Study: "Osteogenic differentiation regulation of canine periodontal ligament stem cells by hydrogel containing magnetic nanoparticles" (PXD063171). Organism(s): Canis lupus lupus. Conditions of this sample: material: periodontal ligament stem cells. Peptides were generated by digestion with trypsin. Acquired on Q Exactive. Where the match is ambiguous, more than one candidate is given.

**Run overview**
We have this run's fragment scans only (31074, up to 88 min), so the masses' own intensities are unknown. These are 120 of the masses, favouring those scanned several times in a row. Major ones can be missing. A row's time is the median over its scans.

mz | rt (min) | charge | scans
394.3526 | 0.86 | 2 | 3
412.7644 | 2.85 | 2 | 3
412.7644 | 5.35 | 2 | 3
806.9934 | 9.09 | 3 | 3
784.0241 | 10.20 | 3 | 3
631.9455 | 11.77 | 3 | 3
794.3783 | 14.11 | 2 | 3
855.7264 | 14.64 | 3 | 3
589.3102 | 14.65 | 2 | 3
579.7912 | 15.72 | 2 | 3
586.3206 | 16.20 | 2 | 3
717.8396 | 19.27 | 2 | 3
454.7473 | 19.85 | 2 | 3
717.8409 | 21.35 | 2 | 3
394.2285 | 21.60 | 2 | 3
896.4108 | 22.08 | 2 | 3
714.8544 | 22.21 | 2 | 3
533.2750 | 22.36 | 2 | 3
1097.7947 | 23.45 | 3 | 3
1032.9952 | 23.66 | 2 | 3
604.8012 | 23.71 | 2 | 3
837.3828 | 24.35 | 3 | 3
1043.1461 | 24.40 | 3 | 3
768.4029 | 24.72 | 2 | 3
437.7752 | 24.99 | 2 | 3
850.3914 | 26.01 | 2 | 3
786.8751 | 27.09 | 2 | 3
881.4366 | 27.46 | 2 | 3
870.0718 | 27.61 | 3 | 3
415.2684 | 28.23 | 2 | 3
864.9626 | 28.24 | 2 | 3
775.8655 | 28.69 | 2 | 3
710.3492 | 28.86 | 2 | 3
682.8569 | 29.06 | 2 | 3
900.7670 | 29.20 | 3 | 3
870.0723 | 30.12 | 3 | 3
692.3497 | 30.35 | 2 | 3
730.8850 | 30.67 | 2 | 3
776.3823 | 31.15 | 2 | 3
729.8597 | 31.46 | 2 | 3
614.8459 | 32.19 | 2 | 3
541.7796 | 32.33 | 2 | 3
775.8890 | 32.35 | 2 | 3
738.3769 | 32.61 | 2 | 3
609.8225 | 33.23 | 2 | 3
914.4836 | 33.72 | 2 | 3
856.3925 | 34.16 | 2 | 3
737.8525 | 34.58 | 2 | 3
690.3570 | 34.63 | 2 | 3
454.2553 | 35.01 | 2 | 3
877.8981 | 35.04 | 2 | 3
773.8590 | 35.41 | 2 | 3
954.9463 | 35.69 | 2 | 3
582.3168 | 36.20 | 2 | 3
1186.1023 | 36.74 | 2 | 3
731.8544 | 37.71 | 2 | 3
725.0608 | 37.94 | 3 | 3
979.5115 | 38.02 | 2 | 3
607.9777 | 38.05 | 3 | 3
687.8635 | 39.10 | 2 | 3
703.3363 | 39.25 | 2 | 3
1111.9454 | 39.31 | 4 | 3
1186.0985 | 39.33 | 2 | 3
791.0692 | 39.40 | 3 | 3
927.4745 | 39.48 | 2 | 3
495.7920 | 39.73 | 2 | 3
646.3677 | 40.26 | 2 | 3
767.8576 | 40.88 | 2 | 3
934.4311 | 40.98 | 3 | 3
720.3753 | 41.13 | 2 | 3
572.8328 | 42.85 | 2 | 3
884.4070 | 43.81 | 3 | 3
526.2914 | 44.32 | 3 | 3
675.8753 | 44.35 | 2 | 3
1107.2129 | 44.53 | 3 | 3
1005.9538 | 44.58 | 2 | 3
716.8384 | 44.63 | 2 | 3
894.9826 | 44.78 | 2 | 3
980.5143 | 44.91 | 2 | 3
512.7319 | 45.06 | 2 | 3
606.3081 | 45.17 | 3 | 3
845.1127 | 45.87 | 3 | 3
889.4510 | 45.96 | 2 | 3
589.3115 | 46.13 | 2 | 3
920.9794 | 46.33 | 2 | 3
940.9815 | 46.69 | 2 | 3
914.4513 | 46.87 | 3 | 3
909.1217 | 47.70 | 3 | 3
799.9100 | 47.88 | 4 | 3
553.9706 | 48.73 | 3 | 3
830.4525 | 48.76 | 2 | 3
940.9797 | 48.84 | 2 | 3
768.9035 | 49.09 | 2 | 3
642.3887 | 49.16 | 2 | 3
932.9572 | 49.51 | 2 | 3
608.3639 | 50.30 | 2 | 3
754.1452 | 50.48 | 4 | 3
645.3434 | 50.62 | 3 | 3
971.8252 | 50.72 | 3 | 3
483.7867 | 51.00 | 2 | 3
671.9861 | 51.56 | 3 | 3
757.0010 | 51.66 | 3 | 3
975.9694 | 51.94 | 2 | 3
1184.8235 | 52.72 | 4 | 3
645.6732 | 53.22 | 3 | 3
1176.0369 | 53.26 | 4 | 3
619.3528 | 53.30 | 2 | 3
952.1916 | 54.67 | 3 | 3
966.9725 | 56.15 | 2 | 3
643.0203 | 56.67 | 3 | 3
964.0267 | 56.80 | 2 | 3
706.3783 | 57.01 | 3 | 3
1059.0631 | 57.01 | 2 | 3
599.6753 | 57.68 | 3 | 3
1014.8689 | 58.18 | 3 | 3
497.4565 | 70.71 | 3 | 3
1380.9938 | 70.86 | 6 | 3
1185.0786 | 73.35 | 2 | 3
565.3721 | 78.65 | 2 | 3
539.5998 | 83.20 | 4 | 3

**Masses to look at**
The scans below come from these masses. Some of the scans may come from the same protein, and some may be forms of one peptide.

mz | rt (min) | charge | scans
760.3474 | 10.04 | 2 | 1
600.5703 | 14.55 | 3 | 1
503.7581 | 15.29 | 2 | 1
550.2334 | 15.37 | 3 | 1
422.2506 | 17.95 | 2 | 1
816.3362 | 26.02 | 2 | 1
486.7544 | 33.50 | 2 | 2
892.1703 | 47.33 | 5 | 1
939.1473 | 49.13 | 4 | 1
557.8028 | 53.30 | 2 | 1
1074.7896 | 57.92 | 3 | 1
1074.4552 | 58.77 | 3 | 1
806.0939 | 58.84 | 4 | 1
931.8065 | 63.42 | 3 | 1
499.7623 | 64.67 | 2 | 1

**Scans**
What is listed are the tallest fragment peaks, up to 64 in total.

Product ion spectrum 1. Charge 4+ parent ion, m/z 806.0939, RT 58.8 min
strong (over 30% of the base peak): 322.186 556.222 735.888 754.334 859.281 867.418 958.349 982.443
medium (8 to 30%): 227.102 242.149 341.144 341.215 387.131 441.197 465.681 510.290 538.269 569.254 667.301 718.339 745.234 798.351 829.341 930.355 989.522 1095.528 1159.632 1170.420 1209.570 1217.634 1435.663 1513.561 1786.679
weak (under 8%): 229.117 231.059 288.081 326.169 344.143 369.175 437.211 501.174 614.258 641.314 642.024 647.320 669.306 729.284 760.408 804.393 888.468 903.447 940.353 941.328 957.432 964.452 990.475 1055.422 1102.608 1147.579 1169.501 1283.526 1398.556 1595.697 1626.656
Interpreted peaks:
y2: 322.19
y3: 437.21
y5: 667.30
y6: 754.33
y7: 867.42
y8: 982.44
y9: 1095.53
y10: 1209.57
y12: 1435.66
y12^2: 718.34
y13: 1595.70
y13^2: 798.35
b2: 231.06
b6: 745.23
b7: 859.28
b8: 958.35
b10: 1170.42
b11: 1283.53
b13: 1513.56
b14: 1626.66
b15: 1786.68
b8-17: 941.33
a8: 930.36
internal-PE: 227.10
internal-DI: 229.12
internal-PDI: 326.17
internal-PEN: 341.14
internal-DID: 344.14
internal-C(+57.02)PE: 387.13
internal-PDID: 441.20
internal-C(+57.02)PEN: 501.17
internal-PDIDD: 556.22
internal-PENID: 569.25
internal-PDIDDI: 669.31
Candidate: DDFDHDNVPDIDDIC(+57.02)PENIDISETDFR (confidence 99%)

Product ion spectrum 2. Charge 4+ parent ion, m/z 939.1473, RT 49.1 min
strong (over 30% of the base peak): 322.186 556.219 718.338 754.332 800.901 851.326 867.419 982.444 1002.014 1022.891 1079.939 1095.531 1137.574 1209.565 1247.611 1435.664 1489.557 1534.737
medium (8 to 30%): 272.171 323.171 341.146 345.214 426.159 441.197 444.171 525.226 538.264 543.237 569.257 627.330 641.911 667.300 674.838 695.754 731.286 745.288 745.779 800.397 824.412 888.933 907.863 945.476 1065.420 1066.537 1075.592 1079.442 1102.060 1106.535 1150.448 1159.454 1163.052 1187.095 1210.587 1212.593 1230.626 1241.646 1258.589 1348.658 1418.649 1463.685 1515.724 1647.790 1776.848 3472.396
Interpreted peaks:
y2: 322.19
y4: 538.26
y5: 667.30
y6: 754.33
y7: 867.42
y8: 982.44
y9: 1095.53
y10: 1209.57
y12: 1435.66
y12^2: 718.34
b11^3: 426.16
b12^2: 695.75
b13: 1489.56
b13^2: 745.29
b15^2: 851.33
b16^2: 907.86
b18^2: 1022.89
b19^2: 1079.44
b20^2: 1159.45
y12-17: 1418.65
b20-18^2: 1150.45
internal-PEN: 341.15
internal-PDID: 441.20
internal-PENID: 569.26
b19^2 M+1: 1079.94
Candidate: GDAC(+57.02)KDDFDHDNVPDIDDIC(+57.02)PENIDISETDFR as its M+1 isotope (confidence 99%)

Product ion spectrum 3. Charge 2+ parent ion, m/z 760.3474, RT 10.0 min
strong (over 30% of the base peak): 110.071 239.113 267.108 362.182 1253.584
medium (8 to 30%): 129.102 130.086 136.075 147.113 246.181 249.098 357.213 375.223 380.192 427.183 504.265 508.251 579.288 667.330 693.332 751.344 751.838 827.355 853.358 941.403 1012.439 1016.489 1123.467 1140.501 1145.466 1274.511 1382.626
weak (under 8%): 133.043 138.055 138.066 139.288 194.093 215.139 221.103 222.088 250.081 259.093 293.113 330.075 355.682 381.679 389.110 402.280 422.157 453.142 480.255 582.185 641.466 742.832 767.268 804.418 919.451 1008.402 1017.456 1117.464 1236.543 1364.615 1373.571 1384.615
Interpreted peaks:
y1: 147.11
y2: 246.18
y3: 375.22
y4: 504.27
y5: 667.33
y6: 827.36
y7: 941.40
y8: 1012.44
y9: 1140.50
y10: 1253.58
y11: 1382.63
b2: 267.11
b3: 380.19
b4: 508.25
b5: 579.29
b6: 693.33
b7: 853.36
b7^2: 427.18
b9: 1145.47
b10: 1274.51
b11: 1373.57
y1-18: 129.10
y1-17: 130.09
y3-18: 357.21
y9-17: 1123.47
y10-17: 1236.54
y11-18: 1364.62
b2-18: 249.10
b3-18: 362.18
a2: 239.11
a4: 480.26
a9: 1117.46
precursor-18^2: 751.34
precursor-17^2: 751.84
internal-EE: 259.09
internal-YE: 293.11
internal-YEE: 422.16
internal-C(+57.02)YE: 453.14
internal-C(+57.02)YEE: 582.19
imm(H): 110.07
imm(C(cam)): 133.04
imm(Y): 136.08
Candidate: HELQANC(+57.02)YEEVK (confidence 99%)

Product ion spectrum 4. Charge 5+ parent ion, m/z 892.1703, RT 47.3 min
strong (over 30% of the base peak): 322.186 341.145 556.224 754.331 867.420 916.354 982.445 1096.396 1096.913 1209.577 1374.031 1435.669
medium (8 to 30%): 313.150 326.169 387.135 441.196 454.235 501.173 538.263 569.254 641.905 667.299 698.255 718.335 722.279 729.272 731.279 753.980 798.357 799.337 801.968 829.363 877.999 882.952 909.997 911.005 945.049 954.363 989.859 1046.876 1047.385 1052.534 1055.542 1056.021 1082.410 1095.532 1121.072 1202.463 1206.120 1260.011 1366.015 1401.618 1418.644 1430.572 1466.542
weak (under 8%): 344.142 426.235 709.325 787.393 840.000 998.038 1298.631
Interpreted peaks:
y2: 322.19
y4: 538.26
y5: 667.30
y6: 754.33
y7: 867.42
y8: 982.45
y9: 1095.53
y10: 1209.58
y12: 1435.67
y12^2: 718.34
y13^2: 798.36
b18^2: 989.86
b19^2: 1046.88
b19^3: 698.26
b20^2: 1096.40
b20^3: 731.28
b22^2: 1202.46
b22^3: 801.97
b24^3: 878.00
b25^2: 1374.03
b25^3: 916.35
b26^2: 1430.57
y12-17: 1418.64
y12-18^2: 709.33
internal-PDI: 326.17
internal-PEN: 341.15
internal-DID: 344.14
internal-C(+57.02)PE: 387.14
internal-PDID: 441.20
internal-C(+57.02)PEN: 501.17
internal-PDIDD: 556.22
internal-PENID: 569.25
b19^2 M+1: 1047.39
Candidate: DSDGDGRGDAC(+57.02)KDDFDHDNVPDIDDIC(+57.02)PENIDISETDFR as its M+2 isotope (confidence 90%)

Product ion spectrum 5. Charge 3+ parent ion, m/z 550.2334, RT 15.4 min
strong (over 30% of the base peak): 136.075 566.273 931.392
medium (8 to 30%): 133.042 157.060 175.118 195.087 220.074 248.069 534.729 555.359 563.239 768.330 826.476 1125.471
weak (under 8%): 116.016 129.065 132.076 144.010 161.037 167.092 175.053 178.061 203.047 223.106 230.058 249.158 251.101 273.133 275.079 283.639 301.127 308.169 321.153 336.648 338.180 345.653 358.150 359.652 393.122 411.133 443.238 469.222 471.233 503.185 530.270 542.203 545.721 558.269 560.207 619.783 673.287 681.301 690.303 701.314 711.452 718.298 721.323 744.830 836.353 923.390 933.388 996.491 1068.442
Interpreted peaks:
y1: 175.12
y2: 338.18
y3: 469.22
y4: 566.27
y4^2: 283.64
y5: 681.30
y6: 768.33
y7: 931.39
y8: 1068.44
y8^2: 534.73
y9: 1125.47
y9^2: 563.24
y10^2: 619.78
y11^2: 701.31
y12^2: 744.83
b2: 248.07
b3: 411.13
b6: 718.30
b6^2: 359.65
b9^2: 542.20
y2-17: 321.15
b2-18: 230.06
b3-18: 393.12
a1: 133.04
a2: 220.07
a6: 690.30
internal-GH-28: 167.09
internal-GH: 195.09
internal-SY-28: 223.11
internal-SY: 251.10
internal-HY-28: 273.13
internal-HY: 301.13
internal-LGH: 308.17
internal-GHY: 358.15
internal-YLGH: 471.23
internal-HYSD: 503.19
imm(Y): 136.08
Candidate: C(+57.02)SYLGHYSDPMYR (confidence 99%)

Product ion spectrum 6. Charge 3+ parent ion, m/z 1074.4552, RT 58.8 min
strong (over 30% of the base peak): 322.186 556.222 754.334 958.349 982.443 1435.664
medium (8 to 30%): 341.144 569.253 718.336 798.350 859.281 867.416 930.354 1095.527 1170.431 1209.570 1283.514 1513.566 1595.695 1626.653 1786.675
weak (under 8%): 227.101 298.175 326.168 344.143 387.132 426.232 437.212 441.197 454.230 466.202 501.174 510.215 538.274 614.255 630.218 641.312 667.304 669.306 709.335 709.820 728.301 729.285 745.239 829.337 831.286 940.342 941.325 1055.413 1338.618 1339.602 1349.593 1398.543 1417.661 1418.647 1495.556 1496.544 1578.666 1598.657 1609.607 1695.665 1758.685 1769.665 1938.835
Same neutral mass as scan 1, at another charge and at about the same time. The peaks in common include that scan's y7, y8, y9, y10, y12, y12^2, y13 and y13^2.
Interpreted peaks:
y2: 322.19
y3: 437.21
y5: 667.30
y6: 754.33
y7: 867.42
y8: 982.44
y9: 1095.53
y10: 1209.57
y11: 1338.62
y12: 1435.66
y12^2: 718.34
y13: 1595.70
y13^2: 798.35
y16: 1938.84
b5: 630.22
b6: 745.24
b7: 859.28
b8: 958.35
b10: 1170.43
b11: 1283.51
b12: 1398.54
b13: 1513.57
b14: 1626.65
b15: 1786.68
y12-18: 1417.66
y12-17: 1418.65
y12-18^2: 709.34
y12-17^2: 709.82
y13-17: 1578.67
b8-18: 940.34
b8-17: 941.33
b13-18: 1495.56
b13-17: 1496.54
b15-17: 1769.67
a7: 831.29
a8: 930.35
a14: 1598.66
a15: 1758.69
internal-PE: 227.10
internal-PDI: 326.17
internal-PEN: 341.14
internal-DID: 344.14
internal-C(+57.02)PE: 387.13
internal-PDID: 441.20
internal-PENI: 454.23
internal-HDNV: 466.20
internal-C(+57.02)PEN: 501.17
internal-PDIDD: 556.22
internal-PENID: 569.25
internal-PDIDDI: 669.31
Candidate: DDFDHDNVPDIDDIC(+57.02)PENIDISETDFR (confidence 99%)

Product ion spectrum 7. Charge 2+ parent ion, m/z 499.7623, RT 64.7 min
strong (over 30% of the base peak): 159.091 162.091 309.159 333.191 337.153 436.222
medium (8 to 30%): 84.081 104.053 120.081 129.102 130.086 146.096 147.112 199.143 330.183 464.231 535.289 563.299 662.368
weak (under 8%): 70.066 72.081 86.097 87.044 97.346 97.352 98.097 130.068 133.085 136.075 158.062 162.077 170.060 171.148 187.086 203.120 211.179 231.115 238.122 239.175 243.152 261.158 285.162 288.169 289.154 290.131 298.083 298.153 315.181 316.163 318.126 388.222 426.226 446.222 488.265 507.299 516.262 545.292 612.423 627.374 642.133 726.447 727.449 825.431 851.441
Interpreted peaks:
y1: 147.11
y2: 333.19
y3: 464.23
y4: 563.30
y5: 662.37
y6: 825.43
b2: 337.15
b3: 436.22
b4: 535.29
y1-18: 129.10
y1-17: 130.09
y2-18: 315.18
y2-17: 316.16
y3-18: 446.22
y4-18: 545.29
a1: 146.10
a2: 309.16
internal-VV-28: 171.15
internal-VV: 199.14
internal-VM-28: 203.12
internal-VM: 231.12
internal-MW-28: 290.13
internal-MW: 318.13
internal-VVM: 330.18
internal-VVMW: 516.26
imm(V): 72.08
imm(K-17): 84.08
imm(M): 104.05
imm(F): 120.08
imm(Y): 136.08
imm(W): 159.09
Candidate: (+26.02)-FYVVMWK (confidence 85%)

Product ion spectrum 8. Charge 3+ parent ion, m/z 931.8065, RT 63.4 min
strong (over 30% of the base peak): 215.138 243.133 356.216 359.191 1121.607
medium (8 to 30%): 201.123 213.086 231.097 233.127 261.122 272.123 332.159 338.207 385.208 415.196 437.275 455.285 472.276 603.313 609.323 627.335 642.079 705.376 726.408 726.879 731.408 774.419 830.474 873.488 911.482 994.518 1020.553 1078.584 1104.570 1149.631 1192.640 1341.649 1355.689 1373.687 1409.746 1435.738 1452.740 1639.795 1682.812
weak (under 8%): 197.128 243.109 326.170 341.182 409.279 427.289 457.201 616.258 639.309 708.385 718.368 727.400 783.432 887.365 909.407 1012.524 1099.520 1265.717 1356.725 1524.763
Interpreted peaks:
y3: 359.19
y4: 472.28
y5: 603.31
y6: 774.42
y7: 873.49
y8: 1020.55
y9: 1121.61
y10: 1192.64
y11: 1355.69
y12: 1452.74
y12^2: 726.88
y14: 1682.81
b2: 243.13
b3: 356.22
b4: 455.29
b6: 627.34
b7: 726.41
b8: 783.43
b9: 911.48
b10: 1012.52
b13: 1341.65
y3-18: 341.18
y9-17: 1104.57
y12-17: 1435.74
y12-17^2: 718.37
b3-18: 338.21
b4-18: 437.28
b6-18: 609.32
b7-18: 708.39
b10-18: 994.52
a2: 215.14
a4: 427.29
internal-TV: 201.12
internal-DP: 213.09
internal-PY-28: 233.13
internal-PY: 261.12
internal-VGD: 272.12
internal-LPD: 326.17
internal-PYA: 332.16
internal-LVGD: 385.21
Candidate: EILVGDVGQTVDDPYATFVK(+43.01)MLPDK (confidence 90%)

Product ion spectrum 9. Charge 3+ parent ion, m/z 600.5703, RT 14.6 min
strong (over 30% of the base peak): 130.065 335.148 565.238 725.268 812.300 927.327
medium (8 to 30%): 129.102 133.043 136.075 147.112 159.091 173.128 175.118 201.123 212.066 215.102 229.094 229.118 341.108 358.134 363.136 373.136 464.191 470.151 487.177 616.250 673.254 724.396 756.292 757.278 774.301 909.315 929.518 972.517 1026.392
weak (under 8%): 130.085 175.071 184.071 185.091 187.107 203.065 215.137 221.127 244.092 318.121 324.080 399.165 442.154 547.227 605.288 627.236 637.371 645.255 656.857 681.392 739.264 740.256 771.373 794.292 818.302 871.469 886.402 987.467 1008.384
Interpreted peaks:
y1: 175.12
y2: 335.15
y3: 464.19
y4: 565.24
y5: 725.27
y5^2: 363.14
y6: 812.30
y7: 927.33
y8: 1026.39
b2: 229.09
b3: 358.13
b4: 487.18
b5: 673.25
b6: 774.30
y2-17: 318.12
y4-18: 547.23
y6-18: 794.29
y7-18: 909.32
y8-18: 1008.38
b2-17: 212.07
b3-17: 341.11
b4-17: 470.15
b6-18: 756.29
b6-17: 757.28
internal-TV-28: 173.13
internal-DS-28: 175.07
internal-VD-28: 187.11
internal-TV: 201.12
internal-DS: 203.07
internal-VD: 215.10
internal-NE: 244.09
internal-NEE: 373.14
imm(C(cam)): 133.04
imm(W): 159.09
Candidate: NNEEWTVDSC(+57.02)TEC(+57.02)R (confidence 99%)

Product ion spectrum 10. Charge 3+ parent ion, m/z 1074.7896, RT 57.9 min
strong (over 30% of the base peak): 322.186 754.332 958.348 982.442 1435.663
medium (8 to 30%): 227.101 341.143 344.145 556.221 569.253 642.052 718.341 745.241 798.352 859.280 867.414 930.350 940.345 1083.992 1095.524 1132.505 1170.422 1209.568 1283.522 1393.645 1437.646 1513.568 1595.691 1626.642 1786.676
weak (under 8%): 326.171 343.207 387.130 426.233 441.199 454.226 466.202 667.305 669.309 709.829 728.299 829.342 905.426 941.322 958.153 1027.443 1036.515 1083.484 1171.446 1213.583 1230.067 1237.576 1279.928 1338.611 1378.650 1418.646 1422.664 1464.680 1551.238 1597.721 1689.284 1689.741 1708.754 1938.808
Interpreted peaks:
y2: 322.19
y5: 667.31
y6: 754.33
y7: 867.41
y8: 982.44
y9: 1095.52
y10: 1209.57
y11: 1338.61
y12: 1435.66
y12^2: 718.34
y13: 1595.69
y13^2: 798.35
y14: 1708.75
y16: 1938.81
y19^2: 1132.51
b6: 745.24
b7: 859.28
b8: 958.35
b10: 1170.42
b11: 1283.52
b13: 1513.57
b14: 1626.64
b15: 1786.68
y12-17: 1418.65
y12-17^2: 709.83
b8-18: 940.35
b8-17: 941.32
a8: 930.35
internal-PE: 227.10
internal-PDI: 326.17
internal-PEN: 341.14
internal-DID: 344.15
internal-C(+57.02)PE: 387.13
internal-PDID: 441.20
internal-PENI: 454.23
internal-HDNV: 466.20
internal-PDIDD: 556.22
internal-PENID: 569.25
internal-PDIDDI: 669.31
Candidate: DDFDHDNVPDIDDIC(+57.02)PENIDISETDFR as its M+1 isotope (confidence 99%)

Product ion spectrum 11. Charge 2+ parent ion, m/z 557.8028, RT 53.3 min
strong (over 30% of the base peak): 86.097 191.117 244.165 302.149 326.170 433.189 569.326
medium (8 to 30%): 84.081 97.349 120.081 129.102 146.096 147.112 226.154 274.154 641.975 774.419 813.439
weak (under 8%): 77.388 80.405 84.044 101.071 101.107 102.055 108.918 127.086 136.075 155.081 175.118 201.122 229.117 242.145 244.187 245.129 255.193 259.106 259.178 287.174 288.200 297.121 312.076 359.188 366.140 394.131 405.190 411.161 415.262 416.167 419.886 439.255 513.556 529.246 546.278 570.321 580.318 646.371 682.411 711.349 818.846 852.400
Interpreted peaks:
y1: 147.11
y2: 244.17
y3: 359.19
y5: 569.33
y6: 682.41
b2: 302.15
b3: 433.19
b4: 546.28
y1-18: 129.10
y2-18: 226.15
b4-17: 529.25
a1: 146.10
a2: 274.15
a3: 405.19
internal-LD-28: 201.12
internal-LD: 229.12
internal-MI: 245.13
internal-PLD: 326.17
internal-IPLD: 439.26
imm(Q-17): 84.04
imm(K-17): 84.08
imm(L/I): 86.10
imm(Q): 101.07
imm(K): 101.11
imm(F): 120.08
Candidate: (+26.02)-FQMIPLDPK (confidence 90%)

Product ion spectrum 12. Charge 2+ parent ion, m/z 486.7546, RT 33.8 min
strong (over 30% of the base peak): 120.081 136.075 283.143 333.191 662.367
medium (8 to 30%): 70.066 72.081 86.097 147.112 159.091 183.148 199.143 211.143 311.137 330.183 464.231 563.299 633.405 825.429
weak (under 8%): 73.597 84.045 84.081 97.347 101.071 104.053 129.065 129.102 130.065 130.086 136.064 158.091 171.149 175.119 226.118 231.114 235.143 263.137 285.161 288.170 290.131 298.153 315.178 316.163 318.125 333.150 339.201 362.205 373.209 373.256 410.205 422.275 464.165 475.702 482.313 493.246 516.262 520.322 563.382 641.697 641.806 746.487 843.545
Relative to scan 7, this peptide measures about 26.02 Da lighter. Shared peaks include scan 7's y1, y2, y3, y4, y5 and y6. Shifted by that mass: that scan's b2 to 311.14, b3 to 410.21.
Interpreted peaks:
y1: 147.11
y2: 333.19
y3: 464.23
y4: 563.30
y5: 662.37
y6: 825.43
b2: 311.14
b3: 410.21
y1-18: 129.10
y1-17: 130.09
y2-18: 315.18
y2-17: 316.16
a2: 283.14
internal-VV-28: 171.15
internal-VV: 199.14
internal-VM: 231.11
internal-YV-28: 235.14
internal-YV: 263.14
internal-MW-28: 290.13
internal-MW: 318.13
internal-VVM: 330.18
internal-YVV: 362.21
internal-YVVM: 493.25
internal-VVMW: 516.26
imm(V): 72.08
imm(K-17): 84.08
imm(M): 104.05
imm(F): 120.08
imm(Y): 136.08
imm(W): 159.09
Candidate: FYVVMWK (confidence 99%)

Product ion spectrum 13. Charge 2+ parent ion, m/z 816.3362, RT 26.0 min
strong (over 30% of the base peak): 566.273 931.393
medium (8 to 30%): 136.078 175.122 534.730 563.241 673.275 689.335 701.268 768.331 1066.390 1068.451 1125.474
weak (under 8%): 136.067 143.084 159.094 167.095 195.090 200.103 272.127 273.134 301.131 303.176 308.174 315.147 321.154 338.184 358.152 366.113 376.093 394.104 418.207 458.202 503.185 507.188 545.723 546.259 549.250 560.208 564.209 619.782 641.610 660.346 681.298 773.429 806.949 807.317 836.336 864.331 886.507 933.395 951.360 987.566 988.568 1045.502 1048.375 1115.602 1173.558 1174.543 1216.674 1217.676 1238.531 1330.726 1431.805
Against scan 5, the neutral mass is about 17.02 Da lighter. Recurring here: that scan's y5, y6, y7, y8, y8^2, y9, y9^2 and y10^2. Shifted by that mass: scan 5's b3 to 394.10, b6 to 701.27.
Interpreted peaks:
y2: 338.18
y4: 566.27
y5: 681.30
y6: 768.33
y7: 931.39
y8: 1068.45
y8^2: 534.73
y9: 1125.47
y9^2: 563.24
y10^2: 619.78
b3: 394.10
b4: 507.19
b5: 564.21
b6: 701.27
b7: 864.33
b8: 951.36
b9: 1066.39
y2-17: 321.15
y4-17: 549.25
b3-18: 376.09
b9-18: 1048.38
a3: 366.11
a6: 673.28
a7: 836.34
internal-HY-28: 273.13
internal-HY: 301.13
internal-GHY: 358.15
internal-HYSD: 503.19
Candidate: C(+39.99)SYLGHYSDPMYR (confidence 70%)

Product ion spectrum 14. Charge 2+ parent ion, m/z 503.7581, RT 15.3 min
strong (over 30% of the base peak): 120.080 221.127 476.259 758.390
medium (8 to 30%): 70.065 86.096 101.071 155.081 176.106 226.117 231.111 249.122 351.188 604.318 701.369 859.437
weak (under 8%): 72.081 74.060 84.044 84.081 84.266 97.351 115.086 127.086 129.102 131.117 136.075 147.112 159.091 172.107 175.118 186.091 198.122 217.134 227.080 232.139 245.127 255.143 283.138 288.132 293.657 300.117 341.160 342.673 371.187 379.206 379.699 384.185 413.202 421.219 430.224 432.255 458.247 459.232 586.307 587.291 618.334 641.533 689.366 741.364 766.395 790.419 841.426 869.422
Interpreted peaks:
y1: 175.12
y2: 232.14
y3: 379.21
y4: 476.26
y5: 604.32
y6: 701.37
y6^2: 351.19
y7: 758.39
y7^2: 379.70
y8: 859.44
y8^2: 430.22
b2: 249.12
y4-18: 458.25
y4-17: 459.23
y5-17: 587.29
y6-17^2: 342.67
y7-17: 741.36
y7-17^2: 371.19
y8-18: 841.43
y8-18^2: 421.22
b2-18: 231.11
b3-18: 288.13
a2: 221.13
internal-GP-28: 127.09
internal-GP: 155.08
internal-PQ-28: 198.12
internal-PF-28: 217.13
internal-PQ: 226.12
internal-PF: 245.13
internal-GPQ: 283.14
internal-TGPQ: 384.19
imm(P): 70.07
imm(T): 74.06
imm(Q-17): 84.04
imm(Q): 101.07
imm(F): 120.08
Candidate: FTGPQPFGR (confidence 99%)

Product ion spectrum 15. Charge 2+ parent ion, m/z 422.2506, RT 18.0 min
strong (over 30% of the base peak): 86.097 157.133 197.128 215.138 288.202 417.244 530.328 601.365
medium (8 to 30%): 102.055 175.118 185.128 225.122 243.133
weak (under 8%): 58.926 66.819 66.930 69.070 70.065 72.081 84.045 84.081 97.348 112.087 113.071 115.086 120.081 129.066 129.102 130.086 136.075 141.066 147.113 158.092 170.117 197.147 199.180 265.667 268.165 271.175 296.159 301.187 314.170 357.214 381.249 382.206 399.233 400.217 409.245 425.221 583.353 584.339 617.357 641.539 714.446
Interpreted peaks:
y1: 175.12
y2: 288.20
y3: 417.24
y4: 530.33
y4^2: 265.67
y5: 601.37
y5^2: 301.19
y6: 714.45
b2: 243.13
b3: 314.17
y1-17: 158.09
y2-17: 271.18
y3-18: 399.23
y3-17: 400.22
y5-18: 583.35
y5-17: 584.34
b2-18: 225.12
b3-18: 296.16
b4-18: 409.25
a1: 102.06
a2: 215.14
internal-LA-28: 157.13
internal-LA: 185.13
imm(E-18): 84.05
imm(L/I): 86.10
imm(R-17): 112.09
Candidate: ELAIELR (confidence 98%)

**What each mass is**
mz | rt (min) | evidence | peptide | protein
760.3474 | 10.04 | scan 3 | HELQANC(+57.02)YEEVK | CFL1
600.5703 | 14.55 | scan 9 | NNEEWTVDSC(+57.02)TEC(+57.02)R | THBS1
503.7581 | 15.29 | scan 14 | FTGPQPFGR | THBS1
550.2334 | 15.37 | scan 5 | C(+57.02)SYLGHYSDPMYR | THBS1
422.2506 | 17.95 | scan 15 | ELAIELR | THBS1
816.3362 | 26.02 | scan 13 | C(+39.99)SYLGHYSDPMYR (uncertain) | THBS1, if the peptide is right
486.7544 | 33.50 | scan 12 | FYVVMWK | THBS1
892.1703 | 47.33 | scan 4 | DSDGDGRGDAC(+57.02)KDDFDHDNVPDIDDIC(+57.02)PENIDISETDFR as its M+2 isotope | THBS1
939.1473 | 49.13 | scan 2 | GDAC(+57.02)KDDFDHDNVPDIDDIC(+57.02)PENIDISETDFR as its M+1 isotope | THBS1
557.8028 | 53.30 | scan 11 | (+26.02)-FQMIPLDPK | THBS1
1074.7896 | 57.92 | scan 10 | DDFDHDNVPDIDDIC(+57.02)PENIDISETDFR as its M+1 isotope | THBS1
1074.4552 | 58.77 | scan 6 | DDFDHDNVPDIDDIC(+57.02)PENIDISETDFR | THBS1
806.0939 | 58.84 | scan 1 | DDFDHDNVPDIDDIC(+57.02)PENIDISETDFR | THBS1
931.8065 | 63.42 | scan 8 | EILVGDVGQTVDDPYATFVK(+43.01)MLPDK | CFL1
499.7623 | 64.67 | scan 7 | (+26.02)-FYVVMWK | THBS1

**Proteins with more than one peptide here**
- Scans 1, 2, 4, 5, 6, 7, 9, 10, 11, 12, 14 and 15: 9 peptides of Thrombospondin-1 (THBS1, A0A8I3PPU8). These scans cover residues 595-601, 615-628, 912-920, 951-963, 1208-1246, 1248-1256 and 1323-1329 of its 1458 residues. Scan 13 may belong here too.
- Scans 3 and 8: 2 peptides of Cofilin 1 (CFL1, A0A8C0RK39). These scans cover residues 88-112 and 167-178 of its 200 residues.